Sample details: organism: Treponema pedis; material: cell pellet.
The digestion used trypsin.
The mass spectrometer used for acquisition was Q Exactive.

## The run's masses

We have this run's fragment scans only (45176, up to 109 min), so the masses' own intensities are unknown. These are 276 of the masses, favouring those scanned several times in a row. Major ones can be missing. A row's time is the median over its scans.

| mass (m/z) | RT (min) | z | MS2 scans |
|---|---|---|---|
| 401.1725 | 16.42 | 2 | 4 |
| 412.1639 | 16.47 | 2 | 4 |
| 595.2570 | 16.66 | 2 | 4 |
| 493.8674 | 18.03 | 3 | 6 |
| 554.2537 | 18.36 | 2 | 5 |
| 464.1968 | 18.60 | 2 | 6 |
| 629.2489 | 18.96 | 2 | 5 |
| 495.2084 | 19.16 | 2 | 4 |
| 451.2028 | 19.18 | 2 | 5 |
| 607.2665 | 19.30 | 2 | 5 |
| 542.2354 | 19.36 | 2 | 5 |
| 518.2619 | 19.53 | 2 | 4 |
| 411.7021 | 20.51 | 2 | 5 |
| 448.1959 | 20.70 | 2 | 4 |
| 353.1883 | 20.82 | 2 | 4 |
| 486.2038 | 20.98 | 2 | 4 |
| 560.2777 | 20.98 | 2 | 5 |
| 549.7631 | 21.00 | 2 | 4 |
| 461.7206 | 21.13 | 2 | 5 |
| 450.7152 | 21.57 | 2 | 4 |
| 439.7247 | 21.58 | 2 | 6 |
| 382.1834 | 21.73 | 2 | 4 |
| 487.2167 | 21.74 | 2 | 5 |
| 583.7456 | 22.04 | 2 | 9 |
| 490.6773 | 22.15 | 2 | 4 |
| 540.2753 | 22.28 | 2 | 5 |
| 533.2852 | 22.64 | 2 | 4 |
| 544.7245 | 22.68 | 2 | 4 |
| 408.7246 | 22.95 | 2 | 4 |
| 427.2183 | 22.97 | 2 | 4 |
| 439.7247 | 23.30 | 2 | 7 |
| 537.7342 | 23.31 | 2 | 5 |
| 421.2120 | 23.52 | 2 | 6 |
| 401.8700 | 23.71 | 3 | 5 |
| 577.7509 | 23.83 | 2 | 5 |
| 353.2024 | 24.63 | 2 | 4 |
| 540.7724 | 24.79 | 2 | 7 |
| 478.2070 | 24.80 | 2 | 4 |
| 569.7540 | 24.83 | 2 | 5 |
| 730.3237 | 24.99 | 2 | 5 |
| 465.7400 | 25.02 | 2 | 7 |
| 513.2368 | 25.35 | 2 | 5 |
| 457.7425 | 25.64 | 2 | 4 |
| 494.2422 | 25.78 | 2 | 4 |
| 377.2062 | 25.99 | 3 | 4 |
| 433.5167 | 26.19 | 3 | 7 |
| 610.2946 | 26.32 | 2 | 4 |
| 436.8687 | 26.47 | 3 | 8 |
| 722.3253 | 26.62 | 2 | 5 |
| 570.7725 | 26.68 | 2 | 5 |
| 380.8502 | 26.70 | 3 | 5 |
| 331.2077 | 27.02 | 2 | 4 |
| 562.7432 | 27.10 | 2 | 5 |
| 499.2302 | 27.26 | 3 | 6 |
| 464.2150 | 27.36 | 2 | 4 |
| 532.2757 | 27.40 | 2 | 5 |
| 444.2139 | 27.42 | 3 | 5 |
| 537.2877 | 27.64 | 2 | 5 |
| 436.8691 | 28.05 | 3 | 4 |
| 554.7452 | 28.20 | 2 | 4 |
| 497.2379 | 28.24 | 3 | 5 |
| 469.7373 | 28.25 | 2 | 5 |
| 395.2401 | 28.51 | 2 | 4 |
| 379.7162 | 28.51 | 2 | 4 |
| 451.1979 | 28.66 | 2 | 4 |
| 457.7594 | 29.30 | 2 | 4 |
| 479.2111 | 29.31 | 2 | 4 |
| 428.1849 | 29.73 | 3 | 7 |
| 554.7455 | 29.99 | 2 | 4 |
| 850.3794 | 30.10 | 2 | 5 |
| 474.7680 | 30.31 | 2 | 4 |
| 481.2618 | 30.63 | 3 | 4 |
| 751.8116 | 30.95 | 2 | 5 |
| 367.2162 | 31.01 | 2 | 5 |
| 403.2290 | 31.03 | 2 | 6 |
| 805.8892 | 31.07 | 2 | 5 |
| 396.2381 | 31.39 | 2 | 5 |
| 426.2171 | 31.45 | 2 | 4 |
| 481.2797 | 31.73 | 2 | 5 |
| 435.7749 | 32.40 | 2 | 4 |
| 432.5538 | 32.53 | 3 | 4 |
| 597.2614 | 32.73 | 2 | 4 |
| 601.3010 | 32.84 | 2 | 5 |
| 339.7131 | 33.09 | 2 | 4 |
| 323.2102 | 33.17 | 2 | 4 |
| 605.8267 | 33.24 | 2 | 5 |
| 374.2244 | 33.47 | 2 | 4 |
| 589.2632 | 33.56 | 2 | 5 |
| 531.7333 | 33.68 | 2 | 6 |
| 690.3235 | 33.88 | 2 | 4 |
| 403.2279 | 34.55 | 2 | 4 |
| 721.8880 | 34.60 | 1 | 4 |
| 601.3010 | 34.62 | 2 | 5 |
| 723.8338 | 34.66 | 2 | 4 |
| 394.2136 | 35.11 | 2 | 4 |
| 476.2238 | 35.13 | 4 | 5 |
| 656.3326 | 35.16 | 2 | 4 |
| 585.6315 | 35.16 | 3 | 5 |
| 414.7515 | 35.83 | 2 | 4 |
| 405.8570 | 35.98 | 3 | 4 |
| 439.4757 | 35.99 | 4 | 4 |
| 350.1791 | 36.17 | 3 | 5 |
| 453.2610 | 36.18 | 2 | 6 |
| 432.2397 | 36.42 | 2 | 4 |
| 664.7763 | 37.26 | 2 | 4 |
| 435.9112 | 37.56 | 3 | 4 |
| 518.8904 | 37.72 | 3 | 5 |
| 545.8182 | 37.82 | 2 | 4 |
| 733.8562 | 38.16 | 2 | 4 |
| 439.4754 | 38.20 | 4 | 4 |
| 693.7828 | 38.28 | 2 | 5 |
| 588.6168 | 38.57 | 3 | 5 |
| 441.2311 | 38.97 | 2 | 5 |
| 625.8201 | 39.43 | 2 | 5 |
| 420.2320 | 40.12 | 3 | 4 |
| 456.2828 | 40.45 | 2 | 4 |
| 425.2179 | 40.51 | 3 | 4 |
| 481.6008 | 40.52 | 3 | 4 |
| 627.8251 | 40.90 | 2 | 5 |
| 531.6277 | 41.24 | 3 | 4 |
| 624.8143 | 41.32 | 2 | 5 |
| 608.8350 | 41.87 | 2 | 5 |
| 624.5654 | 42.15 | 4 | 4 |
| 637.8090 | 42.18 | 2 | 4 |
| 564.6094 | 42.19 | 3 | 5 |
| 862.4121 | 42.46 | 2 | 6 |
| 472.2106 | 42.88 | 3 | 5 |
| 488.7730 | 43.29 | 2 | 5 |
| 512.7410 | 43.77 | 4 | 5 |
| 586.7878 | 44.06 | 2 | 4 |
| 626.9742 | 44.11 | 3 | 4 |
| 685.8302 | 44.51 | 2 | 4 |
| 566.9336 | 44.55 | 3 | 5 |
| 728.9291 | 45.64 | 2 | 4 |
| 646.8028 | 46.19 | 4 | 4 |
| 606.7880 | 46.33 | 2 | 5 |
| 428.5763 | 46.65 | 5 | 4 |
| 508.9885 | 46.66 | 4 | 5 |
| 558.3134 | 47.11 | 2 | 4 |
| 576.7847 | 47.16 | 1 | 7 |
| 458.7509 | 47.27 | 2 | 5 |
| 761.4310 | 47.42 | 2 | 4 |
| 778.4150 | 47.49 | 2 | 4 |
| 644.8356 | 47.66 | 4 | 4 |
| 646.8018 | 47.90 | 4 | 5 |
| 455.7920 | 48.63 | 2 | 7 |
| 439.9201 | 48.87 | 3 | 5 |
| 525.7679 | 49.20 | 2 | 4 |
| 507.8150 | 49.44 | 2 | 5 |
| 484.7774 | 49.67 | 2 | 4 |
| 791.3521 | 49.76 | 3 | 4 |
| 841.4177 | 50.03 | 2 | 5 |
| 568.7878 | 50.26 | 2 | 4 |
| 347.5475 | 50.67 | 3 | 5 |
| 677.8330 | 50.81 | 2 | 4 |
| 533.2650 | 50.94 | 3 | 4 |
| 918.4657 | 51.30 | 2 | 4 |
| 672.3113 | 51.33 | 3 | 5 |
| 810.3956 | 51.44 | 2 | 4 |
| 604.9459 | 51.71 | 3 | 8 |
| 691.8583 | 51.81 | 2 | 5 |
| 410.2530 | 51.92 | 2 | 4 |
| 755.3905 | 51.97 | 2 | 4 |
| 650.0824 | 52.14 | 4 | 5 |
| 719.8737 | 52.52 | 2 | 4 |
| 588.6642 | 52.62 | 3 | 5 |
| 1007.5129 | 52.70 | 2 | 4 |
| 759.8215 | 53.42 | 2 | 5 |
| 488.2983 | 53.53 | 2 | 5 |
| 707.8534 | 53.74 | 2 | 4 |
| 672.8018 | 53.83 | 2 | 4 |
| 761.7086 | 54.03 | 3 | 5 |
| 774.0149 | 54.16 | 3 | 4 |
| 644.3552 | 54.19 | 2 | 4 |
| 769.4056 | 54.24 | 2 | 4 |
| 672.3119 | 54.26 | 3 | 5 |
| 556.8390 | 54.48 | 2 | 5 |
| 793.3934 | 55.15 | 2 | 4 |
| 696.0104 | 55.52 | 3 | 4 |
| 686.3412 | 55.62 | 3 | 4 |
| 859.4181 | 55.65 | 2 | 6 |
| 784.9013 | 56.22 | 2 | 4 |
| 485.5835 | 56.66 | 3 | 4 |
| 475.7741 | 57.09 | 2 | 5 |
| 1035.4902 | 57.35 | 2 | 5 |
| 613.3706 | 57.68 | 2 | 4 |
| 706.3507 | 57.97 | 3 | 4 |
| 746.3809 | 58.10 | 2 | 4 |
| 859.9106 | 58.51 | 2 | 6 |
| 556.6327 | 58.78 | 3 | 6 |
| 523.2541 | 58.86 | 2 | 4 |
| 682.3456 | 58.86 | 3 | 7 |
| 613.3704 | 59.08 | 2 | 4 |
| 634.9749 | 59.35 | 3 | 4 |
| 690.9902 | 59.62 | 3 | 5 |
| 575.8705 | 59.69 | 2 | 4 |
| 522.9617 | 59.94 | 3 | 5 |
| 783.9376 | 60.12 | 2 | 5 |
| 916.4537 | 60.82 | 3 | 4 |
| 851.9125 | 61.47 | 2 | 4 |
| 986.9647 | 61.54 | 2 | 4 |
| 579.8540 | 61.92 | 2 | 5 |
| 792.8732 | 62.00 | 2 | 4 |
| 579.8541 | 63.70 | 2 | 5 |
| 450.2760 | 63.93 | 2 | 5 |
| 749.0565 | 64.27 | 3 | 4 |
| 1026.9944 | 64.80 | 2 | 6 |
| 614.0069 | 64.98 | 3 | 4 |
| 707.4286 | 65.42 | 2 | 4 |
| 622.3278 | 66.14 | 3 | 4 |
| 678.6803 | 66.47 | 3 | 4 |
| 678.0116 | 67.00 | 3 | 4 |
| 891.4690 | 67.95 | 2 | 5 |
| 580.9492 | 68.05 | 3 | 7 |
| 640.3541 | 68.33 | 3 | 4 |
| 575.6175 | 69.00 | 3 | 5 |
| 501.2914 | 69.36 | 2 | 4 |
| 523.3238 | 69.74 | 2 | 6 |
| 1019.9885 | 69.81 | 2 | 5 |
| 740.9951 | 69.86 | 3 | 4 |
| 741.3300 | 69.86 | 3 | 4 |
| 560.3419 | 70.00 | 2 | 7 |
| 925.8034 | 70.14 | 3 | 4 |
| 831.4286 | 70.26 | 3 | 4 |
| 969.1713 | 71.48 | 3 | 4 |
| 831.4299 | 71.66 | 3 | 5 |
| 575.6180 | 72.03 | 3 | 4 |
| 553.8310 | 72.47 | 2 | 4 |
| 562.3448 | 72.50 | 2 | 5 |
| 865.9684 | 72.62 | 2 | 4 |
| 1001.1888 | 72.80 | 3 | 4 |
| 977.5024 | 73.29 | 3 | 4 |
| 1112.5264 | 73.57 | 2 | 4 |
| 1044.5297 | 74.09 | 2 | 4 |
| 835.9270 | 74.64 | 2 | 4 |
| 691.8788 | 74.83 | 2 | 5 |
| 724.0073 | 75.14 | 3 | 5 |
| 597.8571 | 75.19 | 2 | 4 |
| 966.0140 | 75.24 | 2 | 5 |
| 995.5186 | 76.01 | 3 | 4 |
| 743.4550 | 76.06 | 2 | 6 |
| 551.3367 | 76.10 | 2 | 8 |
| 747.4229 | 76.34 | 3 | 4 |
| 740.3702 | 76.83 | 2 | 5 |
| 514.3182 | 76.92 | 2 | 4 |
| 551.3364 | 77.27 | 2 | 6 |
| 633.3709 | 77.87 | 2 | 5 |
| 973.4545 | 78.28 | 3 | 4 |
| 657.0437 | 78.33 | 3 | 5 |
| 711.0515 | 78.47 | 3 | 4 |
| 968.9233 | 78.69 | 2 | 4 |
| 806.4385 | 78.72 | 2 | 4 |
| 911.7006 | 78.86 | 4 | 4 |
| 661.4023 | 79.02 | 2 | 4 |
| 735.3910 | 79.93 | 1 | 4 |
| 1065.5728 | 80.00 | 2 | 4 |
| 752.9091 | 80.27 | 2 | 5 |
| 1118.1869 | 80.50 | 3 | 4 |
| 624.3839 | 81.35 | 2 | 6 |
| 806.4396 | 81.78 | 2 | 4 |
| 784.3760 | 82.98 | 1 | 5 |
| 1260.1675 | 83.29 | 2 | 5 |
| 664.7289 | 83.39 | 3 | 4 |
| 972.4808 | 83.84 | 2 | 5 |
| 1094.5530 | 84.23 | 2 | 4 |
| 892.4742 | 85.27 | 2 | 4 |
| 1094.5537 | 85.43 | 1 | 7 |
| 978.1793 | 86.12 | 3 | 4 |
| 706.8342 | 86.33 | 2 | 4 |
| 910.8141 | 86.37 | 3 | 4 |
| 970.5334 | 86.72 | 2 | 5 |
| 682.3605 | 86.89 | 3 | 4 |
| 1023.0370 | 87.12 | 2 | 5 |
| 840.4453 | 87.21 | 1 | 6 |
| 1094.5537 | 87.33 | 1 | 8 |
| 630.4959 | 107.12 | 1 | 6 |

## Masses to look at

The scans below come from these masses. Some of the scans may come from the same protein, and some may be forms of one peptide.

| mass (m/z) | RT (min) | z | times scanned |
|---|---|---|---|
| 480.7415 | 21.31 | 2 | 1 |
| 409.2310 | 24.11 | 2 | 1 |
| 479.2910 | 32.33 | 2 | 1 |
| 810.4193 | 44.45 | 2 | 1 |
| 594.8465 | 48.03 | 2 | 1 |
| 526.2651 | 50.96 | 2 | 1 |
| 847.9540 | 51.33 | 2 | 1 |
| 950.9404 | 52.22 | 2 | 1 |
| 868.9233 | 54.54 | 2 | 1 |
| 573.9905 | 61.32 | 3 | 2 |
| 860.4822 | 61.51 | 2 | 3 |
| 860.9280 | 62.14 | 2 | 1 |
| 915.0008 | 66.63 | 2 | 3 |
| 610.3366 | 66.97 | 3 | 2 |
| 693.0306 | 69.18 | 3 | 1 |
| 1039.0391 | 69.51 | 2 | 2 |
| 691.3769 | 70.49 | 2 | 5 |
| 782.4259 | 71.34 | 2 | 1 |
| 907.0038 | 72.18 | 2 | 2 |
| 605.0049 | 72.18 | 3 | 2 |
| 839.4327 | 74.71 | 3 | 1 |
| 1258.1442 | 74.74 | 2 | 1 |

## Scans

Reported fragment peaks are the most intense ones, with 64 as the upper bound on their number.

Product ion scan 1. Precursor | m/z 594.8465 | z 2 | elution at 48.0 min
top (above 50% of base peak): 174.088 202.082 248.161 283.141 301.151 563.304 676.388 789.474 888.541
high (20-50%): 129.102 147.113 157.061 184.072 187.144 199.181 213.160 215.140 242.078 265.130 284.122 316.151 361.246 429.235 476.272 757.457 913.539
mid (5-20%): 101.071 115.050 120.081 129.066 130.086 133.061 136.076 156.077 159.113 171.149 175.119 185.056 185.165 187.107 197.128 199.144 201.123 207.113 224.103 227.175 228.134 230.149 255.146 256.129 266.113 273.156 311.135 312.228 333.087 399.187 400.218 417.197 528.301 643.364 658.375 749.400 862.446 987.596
Proposed sequence: NSVVLISDLTK (prob. 99%)
Protein: Signal peptide peptidase SppA (sppA, S5ZZ90, Treponema pedis)
Ion assignments: {"129.102": "y1-H2O", "130.086": "y1-NH3", "147.113": "y1", "159.113": "int SV-CO", "171.149": "int VV-CO", "174.088": "a2", "184.072": "b2-H2O", "185.056": "b2-NH3", "185.165": "int VL-CO", "187.107": "int SV", "187.144": "int LT-CO", "197.128": "int LT-H2O", "199.144": "int VV", "199.181": "int LI-CO", "201.123": "int IS", "202.082": "b2", "213.160": "int VL", "215.140": "int LT", "227.175": "int LI", "230.149": "y2-H2O", "248.161": "y2", "273.156": "a3", "283.141": "b3-H2O", "284.122": "b3-NH3", "301.151": "b3", "312.228": "int VVL", "316.151": "int ISD", "361.246": "y3", "400.218": "b4", "417.197": "int SDLT", "429.235": "int LISD", "476.272": "y4", "563.304": "y5", "658.375": "y6-H2O", "676.388": "y6", "789.474": "y7", "888.541": "y8"}

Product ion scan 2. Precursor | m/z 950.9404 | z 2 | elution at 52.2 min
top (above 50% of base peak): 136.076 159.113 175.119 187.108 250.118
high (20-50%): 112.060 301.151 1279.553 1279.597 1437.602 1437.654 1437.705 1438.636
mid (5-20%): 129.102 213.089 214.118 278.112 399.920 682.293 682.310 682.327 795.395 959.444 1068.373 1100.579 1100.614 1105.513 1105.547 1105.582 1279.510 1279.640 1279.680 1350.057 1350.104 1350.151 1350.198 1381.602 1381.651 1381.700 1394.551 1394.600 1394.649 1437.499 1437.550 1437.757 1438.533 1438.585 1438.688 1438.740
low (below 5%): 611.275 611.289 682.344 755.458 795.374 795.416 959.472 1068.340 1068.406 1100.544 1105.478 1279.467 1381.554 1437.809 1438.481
Proposed sequence: SVNYGTSSFYLASYADR (prob. 99%)
Protein: Signal peptide peptidase SppA (sppA, S5ZZ90, Treponema pedis)
Ion assignments: {"136.076": "immonium Y", "159.113": "a2", "175.119": "y1", "187.108": "b2", "214.118": "int VN", "250.118": "int NY-CO", "278.112": "int NY", "301.151": "b3", "611.275": "y5", "682.310": "y6", "795.395": "y7", "1105.547": "y9", "1279.597": "y11", "1437.654": "y13"}

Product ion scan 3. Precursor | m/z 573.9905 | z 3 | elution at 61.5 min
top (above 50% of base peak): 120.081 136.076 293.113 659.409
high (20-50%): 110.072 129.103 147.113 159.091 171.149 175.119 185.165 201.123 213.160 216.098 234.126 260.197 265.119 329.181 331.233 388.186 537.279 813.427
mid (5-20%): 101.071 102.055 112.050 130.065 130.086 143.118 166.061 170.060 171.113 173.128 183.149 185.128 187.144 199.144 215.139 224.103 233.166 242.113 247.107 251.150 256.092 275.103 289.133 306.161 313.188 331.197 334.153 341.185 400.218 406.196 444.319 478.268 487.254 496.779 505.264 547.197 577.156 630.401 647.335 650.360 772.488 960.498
Proposed sequence: EYIVVAGDTLSQIALK (prob. 99%)
Protein: LysM domain-containing protein (TPE_0466, S5ZK63, Treponema pedis)
Ion assignments: {"101.071": "immonium Q", "102.055": "a1", "129.103": "y1-H2O", "130.086": "y1-NH3", "136.076": "immonium Y", "147.113": "y1", "260.197": "y2", "265.119": "a2", "275.103": "b2-H2O", "293.113": "b2", "313.188": "int QIA", "329.181": "int LSQ", "331.233": "y3", "388.186": "b3-H2O", "400.218": "int SQIA", "406.196": "b3", "444.319": "y4", "487.254": "b4-H2O", "505.264": "b4", "659.409": "y6", "772.488": "y7"}

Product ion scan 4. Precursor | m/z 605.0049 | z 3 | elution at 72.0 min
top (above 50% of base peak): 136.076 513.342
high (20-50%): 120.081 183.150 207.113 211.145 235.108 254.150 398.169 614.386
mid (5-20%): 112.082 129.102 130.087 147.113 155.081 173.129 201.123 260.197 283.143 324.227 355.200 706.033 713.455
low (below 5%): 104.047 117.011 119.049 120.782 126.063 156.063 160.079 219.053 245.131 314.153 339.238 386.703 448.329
Proposed sequence: AYYFPIIMTVTPGVIK (prob. 90%)
Protein: LysM domain-containing protein (TPE_0466, S5ZK63, Treponema pedis)
Ion assignments: {"120.081": "immonium F", "129.102": "y1-H2O", "130.087": "y1-NH3", "136.076": "immonium Y", "147.113": "y1", "155.081": "int PG", "173.129": "int TV-CO", "183.150": "int PI-CO", "201.123": "int TV", "207.113": "a2", "211.145": "int PI", "235.108": "b2", "245.131": "int FP", "254.150": "int PGV", "260.197": "y2", "324.227": "int PII", "355.200": "int VTPG", "398.169": "b3", "513.342": "y5", "614.386": "y6", "713.455": "y7"}

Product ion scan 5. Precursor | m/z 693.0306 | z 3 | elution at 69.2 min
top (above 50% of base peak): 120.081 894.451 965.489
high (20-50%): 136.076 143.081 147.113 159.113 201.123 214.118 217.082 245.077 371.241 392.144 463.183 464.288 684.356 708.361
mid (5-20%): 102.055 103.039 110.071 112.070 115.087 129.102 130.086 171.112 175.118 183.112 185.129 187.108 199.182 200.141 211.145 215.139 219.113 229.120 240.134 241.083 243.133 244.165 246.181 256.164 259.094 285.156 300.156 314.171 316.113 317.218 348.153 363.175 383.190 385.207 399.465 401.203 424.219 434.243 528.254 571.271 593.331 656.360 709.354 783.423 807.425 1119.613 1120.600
Proposed sequence: AALEEGLVTDIASVDEFAVK (prob. 99%)
Protein: Signal peptide peptidase SppA (sppA, S5ZZ90, Treponema pedis)
Ion assignments: {"102.055": "immonium E", "115.087": "a2", "120.081": "immonium F", "129.102": "y1-H2O", "130.086": "y1-NH3", "143.081": "b2", "147.113": "y1", "159.113": "y3 2+", "171.112": "int GL", "183.112": "int VT-H2O", "185.129": "int AL", "187.108": "int SV", "201.123": "int VT", "215.139": "int LE-CO", "217.082": "int TD", "219.113": "int FA", "229.120": "int DI", "241.083": "int EE-H2O", "243.133": "int LE", "245.077": "int DE", "246.181": "y2", "256.164": "b3", "259.094": "int EE", "300.156": "int EGL", "314.171": "int ALE", "316.113": "int EEG", "317.218": "y3", "348.153": "int EFA", "385.207": "b4", "392.144": "int DEF", "401.203": "int TDIA", "463.183": "int DEFA", "464.288": "y4", "571.271": "b6", "593.331": "y5", "656.360": "a7", "684.356": "b7", "708.361": "y6", "783.423": "b8", "807.425": "y7", "894.451": "y8", "965.489": "y9"}

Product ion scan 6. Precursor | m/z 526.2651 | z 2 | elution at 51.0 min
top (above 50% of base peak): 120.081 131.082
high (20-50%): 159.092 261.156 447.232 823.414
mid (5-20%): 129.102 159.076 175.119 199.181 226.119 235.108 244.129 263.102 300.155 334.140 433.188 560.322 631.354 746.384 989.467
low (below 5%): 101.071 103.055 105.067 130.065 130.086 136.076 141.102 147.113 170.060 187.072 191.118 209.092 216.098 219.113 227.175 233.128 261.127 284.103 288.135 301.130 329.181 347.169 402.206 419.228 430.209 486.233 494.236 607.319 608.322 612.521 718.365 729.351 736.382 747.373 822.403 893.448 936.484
Proposed sequence: SAFDALWNK (prob. 99%)
Protein: Signal peptide peptidase SppA (sppA, S5ZZ90, Treponema pedis)
Ion assignments: {"120.081": "immonium F", "129.102": "y1-H2O", "130.086": "y1-NH3", "131.082": "a2", "147.113": "y1", "159.076": "b2", "159.092": "immonium W", "187.072": "int DA", "191.118": "int AF-CO", "219.113": "int AF", "235.108": "int FD-CO", "244.129": "y2-NH3", "261.156": "y2", "263.102": "int FD", "288.135": "b3-H2O", "300.155": "int DAL", "301.130": "int WN", "334.140": "int AFD", "430.209": "y3-NH3", "447.232": "y3", "486.233": "int DALW", "560.322": "y4", "631.354": "y5", "729.351": "y6-NH3", "746.384": "y6", "893.448": "y7"}

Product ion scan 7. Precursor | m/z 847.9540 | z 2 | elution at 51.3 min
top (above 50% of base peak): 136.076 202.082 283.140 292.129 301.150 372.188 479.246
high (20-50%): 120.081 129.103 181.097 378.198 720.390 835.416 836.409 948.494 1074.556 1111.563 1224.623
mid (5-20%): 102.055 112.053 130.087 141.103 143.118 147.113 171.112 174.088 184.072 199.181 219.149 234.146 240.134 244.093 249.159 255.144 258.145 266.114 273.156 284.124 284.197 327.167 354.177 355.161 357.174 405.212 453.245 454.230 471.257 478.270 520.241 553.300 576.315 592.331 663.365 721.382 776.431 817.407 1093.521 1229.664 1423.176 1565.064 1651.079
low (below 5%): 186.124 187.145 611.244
Proposed sequence: NSVAVIYLN[Deamidated]GAITGSSK (prob. 99%)
Protein: Signal peptide peptidase SppA (sppA, S5ZZ90, Treponema pedis)
Ion assignments: {"129.103": "y1-H2O", "130.087": "y1-NH3", "136.076": "immonium Y", "143.118": "int VA-CO", "147.113": "y1", "171.112": "int VA", "174.088": "a2", "184.072": "b2-H2O", "202.082": "b2", "234.146": "y2", "240.134": "int SVA-H2O", "244.093": "int N[Deamidated]GA", "258.145": "int SVA", "273.156": "a3", "283.140": "b3-H2O", "284.124": "b3-NH3", "284.197": "int AVI", "301.150": "b3", "354.177": "b4-H2O", "355.161": "b4-NH3", "357.174": "int LN[Deamidated]GA", "372.188": "b4", "378.198": "y4", "453.245": "b5-H2O", "454.230": "b5-NH3", "471.257": "b5", "479.246": "y5", "592.331": "y6", "663.365": "y7", "720.390": "y8", "817.407": "y9-H2O", "835.416": "y9", "948.494": "y10", "1111.563": "y11"}

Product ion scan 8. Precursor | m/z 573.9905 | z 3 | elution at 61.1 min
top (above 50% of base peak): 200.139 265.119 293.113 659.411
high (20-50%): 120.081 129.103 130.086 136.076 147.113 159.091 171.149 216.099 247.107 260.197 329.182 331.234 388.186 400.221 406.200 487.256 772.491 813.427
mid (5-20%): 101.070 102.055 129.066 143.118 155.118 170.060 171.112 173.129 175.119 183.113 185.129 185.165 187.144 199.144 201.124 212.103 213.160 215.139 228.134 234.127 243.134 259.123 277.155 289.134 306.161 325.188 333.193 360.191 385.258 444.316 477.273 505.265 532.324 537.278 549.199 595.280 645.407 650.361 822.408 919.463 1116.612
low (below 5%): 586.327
Same precursor as scan 3 and at about the same time. The peaks in common include scan 3's b3, b4, y1, y2, y3, y4, y6 and y7.
Proposed sequence: EYIVVAGDTLSQIALK (prob. 99%)
Protein: LysM domain-containing protein (TPE_0466, S5ZK63, Treponema pedis)
Ion assignments: {"101.070": "immonium Q", "102.055": "a1", "129.066": "int AG", "129.103": "y1-H2O", "130.086": "y1-NH3", "136.076": "immonium Y", "143.118": "int VA-CO", "147.113": "y1", "171.112": "int VA", "171.149": "int VV-CO", "173.129": "int LS-CO", "183.113": "int LS-H2O", "185.129": "int IA", "185.165": "int IV-CO", "187.144": "int TL-CO", "199.144": "int VV", "201.124": "int LS", "213.160": "int IV", "215.139": "int TL", "216.099": "int SQ", "228.134": "int VAG", "260.197": "y2", "265.119": "a2", "277.155": "int YI", "293.113": "b2", "329.182": "int LSQ", "331.234": "y3", "388.186": "b3-H2O", "400.221": "int SQIA", "406.200": "b3", "444.316": "y4", "477.273": "a4", "487.256": "b4-H2O", "505.265": "b4", "586.327": "b5-H2O", "659.411": "y6", "772.491": "y7", "1116.612": "y11"}

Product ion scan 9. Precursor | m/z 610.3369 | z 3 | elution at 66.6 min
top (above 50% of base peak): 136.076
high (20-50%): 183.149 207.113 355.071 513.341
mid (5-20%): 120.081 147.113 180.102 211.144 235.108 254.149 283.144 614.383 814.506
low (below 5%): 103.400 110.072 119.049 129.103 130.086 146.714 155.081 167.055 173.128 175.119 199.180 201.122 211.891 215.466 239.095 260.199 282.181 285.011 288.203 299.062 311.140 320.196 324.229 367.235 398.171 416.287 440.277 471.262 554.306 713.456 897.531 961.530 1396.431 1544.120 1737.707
Compared with scan 4, the neutral mass is about 16.00 Da heavier. Recurring here: that scan's b2, b3, y1, y2, y5, y6 and y7.
Proposed sequence: AYYFPIIM[Oxidation]TVTPGVIK (prob. 99%)
Protein: LysM domain-containing protein (TPE_0466, S5ZK63, Treponema pedis)
Ion assignments: {"120.081": "immonium F", "129.103": "y1-H2O", "130.086": "y1-NH3", "136.076": "immonium Y", "147.113": "y1", "155.081": "int PG", "173.128": "int TV-CO", "183.149": "int PI-CO", "201.122": "int TV", "207.113": "a2", "211.144": "int PI", "235.108": "b2", "254.149": "int PGV", "260.199": "y2", "283.144": "int YF-CO", "311.140": "int YF", "324.229": "int PII", "367.235": "int PGVI", "398.171": "b3", "416.287": "y4", "471.262": "int PIIM[Oxidation]", "513.341": "y5", "614.383": "y6", "713.456": "y7", "814.506": "y8", "961.530": "y9"}

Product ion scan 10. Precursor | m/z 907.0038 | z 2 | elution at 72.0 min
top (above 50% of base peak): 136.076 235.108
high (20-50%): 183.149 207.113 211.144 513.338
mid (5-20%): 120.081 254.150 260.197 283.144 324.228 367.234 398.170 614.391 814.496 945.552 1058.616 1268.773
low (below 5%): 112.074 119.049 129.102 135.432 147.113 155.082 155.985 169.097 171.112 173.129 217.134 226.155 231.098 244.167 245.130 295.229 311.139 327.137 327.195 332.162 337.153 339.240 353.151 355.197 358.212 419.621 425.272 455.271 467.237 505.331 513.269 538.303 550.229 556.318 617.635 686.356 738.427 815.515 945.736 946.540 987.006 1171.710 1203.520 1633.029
Same neutral mass as scan 4, in a different charge state and at about the same time. The peaks in common include scan 4's b2, b3, y1, y2, y5 and y6.
Proposed sequence: AYYFPIIMTVTPGVIK (prob. 99%)
Protein: LysM domain-containing protein (TPE_0466, S5ZK63, Treponema pedis)
Ion assignments: {"120.081": "immonium F", "129.102": "y1-H2O", "136.076": "immonium Y", "147.113": "y1", "155.082": "int PG", "183.149": "int PI-CO", "207.113": "a2", "211.144": "int PI", "217.134": "int FP-CO", "235.108": "b2", "245.130": "int FP", "254.150": "int PGV", "260.197": "y2", "283.144": "int YF-CO", "311.139": "int YF", "324.228": "int PII", "332.162": "int MTV", "355.197": "int VTPG", "358.212": "int FPI", "367.234": "int PGVI", "398.170": "b3", "455.271": "int PIIM", "513.338": "y5", "556.318": "int PIIMT", "614.391": "y6", "814.496": "y8", "945.552": "y9", "1058.616": "y10", "1171.710": "y11", "1268.773": "y12"}

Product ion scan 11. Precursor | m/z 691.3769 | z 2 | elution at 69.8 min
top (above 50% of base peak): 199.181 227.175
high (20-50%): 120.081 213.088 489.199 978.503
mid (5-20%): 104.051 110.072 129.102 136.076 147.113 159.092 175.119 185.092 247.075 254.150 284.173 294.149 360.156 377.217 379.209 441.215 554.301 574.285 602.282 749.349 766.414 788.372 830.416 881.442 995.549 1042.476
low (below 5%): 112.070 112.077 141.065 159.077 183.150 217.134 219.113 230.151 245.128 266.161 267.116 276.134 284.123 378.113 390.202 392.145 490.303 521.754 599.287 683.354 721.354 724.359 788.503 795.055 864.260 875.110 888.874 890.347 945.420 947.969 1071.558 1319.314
Proposed sequence: LLIPDFELFM[Oxidation]K (prob. 99%)
Protein: LysM domain-containing protein (TPE_0466, S5ZK63, Treponema pedis)
Ion assignments: {"104.051": "immonium M", "120.081": "immonium F", "129.102": "y1-H2O", "147.113": "y1", "185.092": "int PD-CO", "199.181": "a2", "213.088": "int PD", "227.175": "b2", "230.151": "y2-CH4SO", "294.149": "y2", "360.156": "int PDF", "377.217": "y3-CH4SO", "390.202": "int FEL", "392.145": "int DFE", "441.215": "y3", "489.199": "int PDFE", "490.303": "y4-CH4SO", "521.754": "y8 2+", "554.301": "y4", "602.282": "int PDFEL", "683.354": "y5", "749.349": "int PDFELF", "766.414": "y6-CH4SO", "830.416": "y6", "881.442": "y7-CH4SO", "945.420": "y7", "1042.476": "y8"}

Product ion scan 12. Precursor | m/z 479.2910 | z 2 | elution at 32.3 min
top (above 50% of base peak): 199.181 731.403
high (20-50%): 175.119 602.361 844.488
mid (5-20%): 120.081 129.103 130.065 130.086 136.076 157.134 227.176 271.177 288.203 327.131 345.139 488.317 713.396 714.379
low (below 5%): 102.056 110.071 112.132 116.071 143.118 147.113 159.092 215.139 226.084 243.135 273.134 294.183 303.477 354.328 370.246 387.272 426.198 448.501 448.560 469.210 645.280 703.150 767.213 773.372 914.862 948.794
Proposed sequence: IIENTVLR (prob. 99%)
Protein: Signal peptide peptidase SppA (sppA, S5ZZ90, Treponema pedis)
Ion assignments: {"102.056": "immonium E", "175.119": "y1", "199.181": "a2", "215.139": "int IE-CO", "227.176": "b2", "243.135": "int IE", "271.177": "y2-NH3", "288.203": "y2", "327.131": "int ENT-H2O", "345.139": "int ENT", "370.246": "y3-NH3", "387.272": "y3", "488.317": "y4", "602.361": "y5", "713.396": "y6-H2O", "714.379": "y6-NH3", "731.403": "y6", "844.488": "y7"}

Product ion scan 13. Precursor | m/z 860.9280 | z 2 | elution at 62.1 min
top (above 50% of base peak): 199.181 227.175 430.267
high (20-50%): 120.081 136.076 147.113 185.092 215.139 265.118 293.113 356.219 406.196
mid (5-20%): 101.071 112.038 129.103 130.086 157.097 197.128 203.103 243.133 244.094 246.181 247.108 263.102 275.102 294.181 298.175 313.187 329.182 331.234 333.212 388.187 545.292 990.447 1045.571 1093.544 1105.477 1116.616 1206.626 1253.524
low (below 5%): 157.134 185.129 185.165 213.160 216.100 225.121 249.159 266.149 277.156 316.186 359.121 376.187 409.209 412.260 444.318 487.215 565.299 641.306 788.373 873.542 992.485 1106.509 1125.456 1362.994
Proposed sequence: LIELFDMAQDDPSVK (prob. 99%)
Protein: Signal peptide peptidase SppA (sppA, S5ZZ90, Treponema pedis)
Ion assignments: {"101.071": "immonium Q", "120.081": "immonium F", "129.103": "y1-H2O", "130.086": "y1-NH3", "147.113": "y1", "157.097": "int PS-CO", "185.092": "int PS", "199.181": "a2", "215.139": "int IE-CO", "216.100": "int QD-CO", "225.121": "int IE-H2O", "227.175": "b2", "243.133": "int IE", "244.094": "int QD", "246.181": "y2", "263.102": "int FD", "316.186": "y3-NH3", "333.212": "y3", "356.219": "b3", "359.121": "int QDD", "376.187": "int LFD", "412.260": "y4-H2O", "430.267": "y4", "487.215": "y9-NH3 2+", "545.292": "y5", "788.373": "y7", "990.447": "y9", "1105.477": "y10"}
Apparently also in the isolation window: EYIVVAGDTLSQIALK (2+, m/z 860.48): b2 293.113, y3 331.234, b3 406.196, y4 444.318, y8 873.542, y11 1116.616

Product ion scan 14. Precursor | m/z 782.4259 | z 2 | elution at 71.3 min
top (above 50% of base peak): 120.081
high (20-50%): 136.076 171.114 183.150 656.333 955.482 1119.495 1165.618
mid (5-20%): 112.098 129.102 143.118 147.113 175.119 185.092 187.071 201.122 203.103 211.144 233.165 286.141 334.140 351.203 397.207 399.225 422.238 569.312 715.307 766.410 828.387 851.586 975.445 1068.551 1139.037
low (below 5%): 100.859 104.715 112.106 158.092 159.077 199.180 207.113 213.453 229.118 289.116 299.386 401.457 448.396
Proposed sequence: IGIDPLGEISFAGFK (prob. 99%)
Protein: Signal peptide peptidase SppA (sppA, S5ZZ90, Treponema pedis)
Ion assignments: {"120.081": "immonium F", "129.102": "y1-H2O", "143.118": "a2", "147.113": "y1", "159.077": "int GE-CO", "171.114": "b2", "183.150": "int PL-CO", "187.071": "int GE", "201.122": "int IS", "211.144": "int PL", "229.118": "int ID", "286.141": "int GID", "351.203": "y3", "397.207": "int PLGE", "399.225": "b4", "422.238": "y4", "569.312": "y5", "656.333": "y6", "955.482": "y9", "1165.618": "y11"}

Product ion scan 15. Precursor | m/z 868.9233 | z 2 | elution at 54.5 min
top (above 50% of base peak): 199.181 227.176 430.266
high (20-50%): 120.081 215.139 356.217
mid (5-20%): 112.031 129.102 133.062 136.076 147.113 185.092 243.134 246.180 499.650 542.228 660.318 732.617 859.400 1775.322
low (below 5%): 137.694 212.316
Against scan 13, this peptide measures about 15.99 Da heavier. Recurring here: scan 13's b2, b3, y1, y2 and y4.
Proposed sequence: LIELFDM[Oxidation]AQDDPSVK (prob. 99%)
Protein: Signal peptide peptidase SppA (sppA, S5ZZ90, Treponema pedis)
Ion assignments: {"120.081": "immonium F", "129.102": "y1-H2O", "147.113": "y1", "185.092": "int PS", "199.181": "a2", "215.139": "int IE-CO", "227.176": "b2", "243.134": "int IE", "246.180": "y2", "356.217": "b3", "430.266": "y4", "660.318": "y6", "859.400": "y8"}

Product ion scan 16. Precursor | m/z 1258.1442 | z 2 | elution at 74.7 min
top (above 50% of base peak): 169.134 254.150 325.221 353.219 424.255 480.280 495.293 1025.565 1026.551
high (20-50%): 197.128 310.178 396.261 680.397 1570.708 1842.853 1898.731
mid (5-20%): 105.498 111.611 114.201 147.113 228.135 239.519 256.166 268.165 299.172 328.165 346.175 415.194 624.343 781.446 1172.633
Proposed sequence: VAPVGVAAETEGDFFPFTSIGLYK (prob. 90%)
Protein: Signal peptide peptidase SppA (sppA, S5ZZ90, Treponema pedis)
Ion assignments: {"147.113": "y1", "228.135": "int GVA", "254.150": "int PVG", "256.166": "int VGV", "268.165": "b3", "299.172": "int GVAA", "310.178": "y2", "328.165": "int PFT-H2O", "346.175": "int PFT", "353.219": "int PVGV", "396.261": "a5", "424.255": "b5", "480.280": "y4", "495.293": "int PVGVAA", "680.397": "y6", "781.446": "y7", "1025.565": "y9", "1172.633": "y10"}

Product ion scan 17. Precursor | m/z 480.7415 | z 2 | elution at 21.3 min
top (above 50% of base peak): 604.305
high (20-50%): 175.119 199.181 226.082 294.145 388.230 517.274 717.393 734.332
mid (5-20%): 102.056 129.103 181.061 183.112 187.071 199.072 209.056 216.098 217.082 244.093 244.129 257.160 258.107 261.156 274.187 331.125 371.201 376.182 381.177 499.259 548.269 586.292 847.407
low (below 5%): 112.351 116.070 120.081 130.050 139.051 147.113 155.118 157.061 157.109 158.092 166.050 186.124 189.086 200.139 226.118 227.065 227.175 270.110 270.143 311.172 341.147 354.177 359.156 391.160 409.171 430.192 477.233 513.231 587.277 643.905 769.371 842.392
Proposed sequence: ENLSENVR (prob. 99%)
Protein: Signal peptide peptidase SppA (sppA, S5ZZ90, Treponema pedis)
Ion assignments: {"102.056": "a1", "157.109": "y1-H2O", "158.092": "y1-NH3", "175.119": "y1", "189.086": "int SE-CO", "199.072": "int SE-H2O", "216.098": "a2", "217.082": "int SE", "226.082": "b2-H2O", "227.065": "b2-NH3", "244.093": "b2", "257.160": "y2-NH3", "274.187": "y2", "294.145": "y5-NH3 2+", "331.125": "int SEN", "371.201": "y3-NH3", "388.230": "y3", "430.192": "int SENV", "499.259": "y4-H2O", "517.274": "y4", "586.292": "y5-H2O", "587.277": "y5-NH3", "604.305": "y5", "717.393": "y6"}
Apparently also in the isolation window: IIGEATDNK (2+, m/z 480.75): y1 147.113, b2 227.175, y2 261.156, y3 376.182, y4 477.233, y5 548.269, y7 734.332

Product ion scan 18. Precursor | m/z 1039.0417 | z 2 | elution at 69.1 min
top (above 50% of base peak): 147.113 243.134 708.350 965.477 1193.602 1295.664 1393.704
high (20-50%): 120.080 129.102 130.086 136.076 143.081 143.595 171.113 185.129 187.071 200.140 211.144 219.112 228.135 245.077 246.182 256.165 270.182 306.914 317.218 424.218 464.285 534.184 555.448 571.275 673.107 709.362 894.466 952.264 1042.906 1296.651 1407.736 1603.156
Same neutral mass as scan 5, at another charge and at about the same time. The peaks in common include that scan's b6, y1, y2, y3, y4, y6, y8 and y9.
Proposed sequence: AALEEGLVTDIASVDEFAVK (prob. 99%)
Protein: Signal peptide peptidase SppA (sppA, S5ZZ90, Treponema pedis)
Ion assignments: {"120.080": "immonium F", "129.102": "y1-H2O", "130.086": "y1-NH3", "143.081": "b2", "147.113": "y1", "171.113": "int GL", "185.129": "int AL", "187.071": "int EG", "219.112": "int FA", "243.134": "int LE", "245.077": "int DE", "246.182": "y2", "256.165": "b3", "270.182": "int GLV", "317.218": "y3", "464.285": "y4", "571.275": "b6", "708.350": "y6", "894.466": "y8", "965.477": "y9", "1193.602": "y11", "1393.704": "y13"}

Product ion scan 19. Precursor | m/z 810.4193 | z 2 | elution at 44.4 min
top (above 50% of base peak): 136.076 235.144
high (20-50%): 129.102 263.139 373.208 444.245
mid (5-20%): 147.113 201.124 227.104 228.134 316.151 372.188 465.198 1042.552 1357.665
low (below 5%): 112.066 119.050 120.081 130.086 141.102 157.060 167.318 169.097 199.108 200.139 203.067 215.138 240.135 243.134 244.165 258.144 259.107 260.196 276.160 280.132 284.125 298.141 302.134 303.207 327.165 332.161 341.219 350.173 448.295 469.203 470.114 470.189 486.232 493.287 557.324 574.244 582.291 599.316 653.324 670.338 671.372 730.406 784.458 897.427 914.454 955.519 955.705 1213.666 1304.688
Proposed sequence: YVSDISGNLNIAPEK (prob. 99%)
Protein: Signal peptide peptidase SppA (sppA, S5ZZ90, Treponema pedis)
Ion assignments: {"129.102": "y1-H2O", "130.086": "y1-NH3", "136.076": "immonium Y", "141.102": "int AP-CO", "147.113": "y1", "169.097": "int AP", "199.108": "int PE-CO", "200.139": "int NL-CO", "201.124": "int IS", "203.067": "int SD", "227.104": "int PE", "228.134": "int NL", "235.144": "a2", "258.144": "y2-H2O", "263.139": "b2", "284.125": "int VSD-H2O", "298.141": "int APE", "302.134": "int VSD", "316.151": "int SDI", "332.161": "b3-H2O", "341.219": "int LNI", "350.173": "b3", "372.188": "int ISGN", "373.208": "y3", "444.245": "y4", "465.198": "b4", "557.324": "y5", "671.372": "y6", "784.458": "y7", "955.519": "y9", "1042.552": "y10"}

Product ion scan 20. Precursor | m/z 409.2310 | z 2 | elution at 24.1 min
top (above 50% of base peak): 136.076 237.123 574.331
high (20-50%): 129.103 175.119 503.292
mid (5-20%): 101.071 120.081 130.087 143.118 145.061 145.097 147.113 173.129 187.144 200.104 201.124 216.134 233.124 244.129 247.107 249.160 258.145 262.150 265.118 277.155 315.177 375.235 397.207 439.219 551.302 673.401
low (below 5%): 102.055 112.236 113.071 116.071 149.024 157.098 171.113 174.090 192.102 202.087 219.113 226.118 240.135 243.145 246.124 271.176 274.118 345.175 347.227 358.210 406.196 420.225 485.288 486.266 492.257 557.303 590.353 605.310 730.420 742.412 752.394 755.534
Proposed sequence: SGVAQSLR (prob. 99%)
Protein: LysM domain-containing protein (TPE_0466, S5ZK63, Treponema pedis)
Ion assignments: {"101.071": "immonium Q", "145.061": "b2", "175.119": "y1", "216.134": "a3", "226.118": "b3-H2O", "243.145": "y4-H2O 2+", "244.129": "b3", "271.176": "y2-NH3", "358.210": "y3-NH3", "375.235": "y3", "486.266": "y4-NH3", "503.292": "y4", "557.303": "y5-NH3", "574.331": "y5", "673.401": "y6", "730.420": "y7"}

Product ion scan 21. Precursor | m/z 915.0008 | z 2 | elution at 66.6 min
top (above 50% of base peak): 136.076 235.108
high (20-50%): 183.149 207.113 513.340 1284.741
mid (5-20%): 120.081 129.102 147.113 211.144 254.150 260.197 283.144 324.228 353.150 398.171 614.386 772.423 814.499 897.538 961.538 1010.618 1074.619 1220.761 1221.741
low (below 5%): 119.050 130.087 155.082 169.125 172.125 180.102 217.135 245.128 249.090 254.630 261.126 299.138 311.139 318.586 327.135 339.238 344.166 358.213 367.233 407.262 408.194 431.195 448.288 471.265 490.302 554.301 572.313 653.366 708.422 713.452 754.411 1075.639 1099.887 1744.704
The same neutral mass as scan 9, at another charge and at about the same time. Shared peaks include that scan's b3, y1, y2, y5, y6, y7, y8 and y9.
Proposed sequence: AYYFPIIM[Oxidation]TVTPGVIK (prob. 99%)
Protein: LysM domain-containing protein (TPE_0466, S5ZK63, Treponema pedis)
Ion assignments: {"120.081": "immonium F", "129.102": "y1-H2O", "130.087": "y1-NH3", "136.076": "immonium Y", "147.113": "y1", "155.082": "int PG", "183.149": "int PI-CO", "207.113": "a2", "211.144": "int PI", "217.135": "int FP-CO", "235.108": "b2", "245.128": "int FP", "249.090": "int M[Oxidation]T", "254.150": "int PGV", "260.197": "y2", "261.126": "int IM[Oxidation]", "283.144": "int YF-CO", "299.138": "int YY-CO", "311.139": "int YF", "324.228": "int PII", "327.135": "int YY", "358.213": "int FPI", "367.233": "int PGVI", "398.171": "b3", "408.194": "int YFP", "471.265": "int PIIM[Oxidation]", "513.340": "y5", "572.313": "int PIIM[Oxidation]T", "614.386": "y6", "713.452": "y7", "814.499": "y8", "897.538": "y9-CH4SO", "961.538": "y9", "1010.618": "y10-CH4SO", "1074.619": "y10", "1220.761": "y12-CH4SO"}

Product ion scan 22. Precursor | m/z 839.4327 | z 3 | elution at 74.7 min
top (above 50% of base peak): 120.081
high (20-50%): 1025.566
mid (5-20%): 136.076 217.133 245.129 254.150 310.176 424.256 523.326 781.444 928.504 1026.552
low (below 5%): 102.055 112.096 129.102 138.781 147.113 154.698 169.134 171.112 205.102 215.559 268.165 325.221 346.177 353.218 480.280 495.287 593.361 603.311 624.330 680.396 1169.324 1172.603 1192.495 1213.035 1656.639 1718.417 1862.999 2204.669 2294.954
Proposed sequence: VAPVGVAAETEGDFFPFTSIGLYK at M+1 (prob. 99%)
Protein: Signal peptide peptidase SppA (sppA, S5ZZ90, Treponema pedis)
Ion assignments: {"102.055": "immonium E", "120.081": "immonium F", "129.102": "y1-H2O", "136.076": "immonium Y", "147.113": "y1", "171.112": "b2", "217.133": "int FP-CO", "245.129": "int FP", "254.150": "int PVG", "268.165": "b3", "310.176": "y2", "346.177": "int PFT", "353.218": "int PVGV", "424.256": "b5", "480.280": "y4", "523.326": "b6", "593.361": "y5", "603.311": "int PFTSIG", "680.396": "y6", "781.444": "y7", "928.504": "y8", "1025.566": "y9"}

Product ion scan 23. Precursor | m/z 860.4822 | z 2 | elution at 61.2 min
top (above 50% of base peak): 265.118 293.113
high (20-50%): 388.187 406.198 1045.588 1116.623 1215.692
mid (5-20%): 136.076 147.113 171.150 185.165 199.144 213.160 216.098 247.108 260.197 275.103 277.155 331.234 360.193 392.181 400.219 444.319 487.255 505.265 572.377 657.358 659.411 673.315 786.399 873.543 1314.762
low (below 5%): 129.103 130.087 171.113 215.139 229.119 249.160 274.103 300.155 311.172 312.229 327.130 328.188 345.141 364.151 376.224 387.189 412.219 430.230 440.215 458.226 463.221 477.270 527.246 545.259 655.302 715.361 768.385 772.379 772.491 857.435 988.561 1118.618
Same neutral mass as scan 3, at another charge and at about the same time. The peaks in common include that scan's b3, b4, y1, y2, y3, y4, y6 and y7.
Proposed sequence: EYIVVAGDTLSQIALK (prob. 99%)
Protein: LysM domain-containing protein (TPE_0466, S5ZK63, Treponema pedis)
Ion assignments: {"129.103": "y1-H2O", "130.087": "y1-NH3", "136.076": "immonium Y", "147.113": "y1", "171.113": "int VA", "171.150": "int VV-CO", "185.165": "int IV-CO", "199.144": "int VV", "213.160": "int IV", "215.139": "int TL", "216.098": "int SQ", "249.160": "int YI-CO", "260.197": "y2", "265.118": "a2", "274.103": "int GDT", "275.103": "b2-H2O", "277.155": "int YI", "293.113": "b2", "312.229": "int IVV", "331.234": "y3", "345.141": "int AGDT", "376.224": "int YIV", "387.189": "int GDTL", "388.187": "b3-H2O", "400.219": "int SQIA", "406.198": "b3", "430.230": "int TLSQ", "444.319": "y4", "477.270": "a4", "487.255": "b4-H2O", "505.265": "b4", "572.377": "y5", "657.358": "b6-H2O", "659.411": "y6", "772.491": "y7", "873.543": "y8", "988.561": "y9", "1045.588": "y10", "1116.623": "y11", "1215.692": "y12", "1314.762": "y13"}

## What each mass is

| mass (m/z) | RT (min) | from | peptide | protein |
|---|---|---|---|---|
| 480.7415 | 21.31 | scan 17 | ENLSENVR | sppA |
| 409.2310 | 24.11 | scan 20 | SGVAQSLR | LysM domain-containing protein (S5ZK63) |
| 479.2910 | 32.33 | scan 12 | IIENTVLR | sppA |
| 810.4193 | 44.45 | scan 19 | YVSDISGNLNIAPEK | sppA |
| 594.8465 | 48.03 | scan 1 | NSVVLISDLTK | sppA |
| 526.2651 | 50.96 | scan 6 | SAFDALWNK | sppA |
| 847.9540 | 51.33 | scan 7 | NSVAVIYLN[Deamidated]GAITGSSK | sppA |
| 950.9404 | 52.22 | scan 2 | SVNYGTSSFYLASYADR | sppA |
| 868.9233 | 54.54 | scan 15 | LIELFDM[Oxidation]AQDDPSVK | sppA |
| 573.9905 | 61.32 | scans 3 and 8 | EYIVVAGDTLSQIALK | LysM domain-containing protein (S5ZK63) |
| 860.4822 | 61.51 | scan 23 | EYIVVAGDTLSQIALK | LysM domain-containing protein (S5ZK63) |
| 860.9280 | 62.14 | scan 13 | LIELFDMAQDDPSVK | sppA |
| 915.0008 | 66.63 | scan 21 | AYYFPIIM[Oxidation]TVTPGVIK | LysM domain-containing protein (S5ZK63) |
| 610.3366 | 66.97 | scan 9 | AYYFPIIM[Oxidation]TVTPGVIK | LysM domain-containing protein (S5ZK63) |
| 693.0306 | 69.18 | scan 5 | AALEEGLVTDIASVDEFAVK | sppA |
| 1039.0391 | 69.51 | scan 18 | AALEEGLVTDIASVDEFAVK | sppA |
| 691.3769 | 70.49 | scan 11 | LLIPDFELFM[Oxidation]K | LysM domain-containing protein (S5ZK63) |
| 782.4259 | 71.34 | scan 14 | IGIDPLGEISFAGFK | sppA |
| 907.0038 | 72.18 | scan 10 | AYYFPIIMTVTPGVIK | LysM domain-containing protein (S5ZK63) |
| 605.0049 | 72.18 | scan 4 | AYYFPIIMTVTPGVIK | LysM domain-containing protein (S5ZK63) |
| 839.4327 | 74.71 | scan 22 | VAPVGVAAETEGDFFPFTSIGLYK at M+1 | sppA |
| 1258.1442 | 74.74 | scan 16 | VAPVGVAAETEGDFFPFTSIGLYK | sppA |

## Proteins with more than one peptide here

- Scans 1, 2, 5, 6, 7, 12, 13, 14, 15, 16, 17, 18, 19 and 22: 11 peptides of Signal peptide peptidase SppA (sppA, S5ZZ90, Treponema pedis). These scans cover residues 59-101, 151-182, 217-224, 229-252, 274-293, 325-341 and 352-366 of its 610 residues.
- Scans 3, 4, 8, 9, 10, 11, 20, 21 and 23: 4 peptides of LysM domain-containing protein (TPE_0466, S5ZK63, Treponema pedis). These scans cover residues 66-81, 89-104, 115-125 and 150-157 of its 163 residues.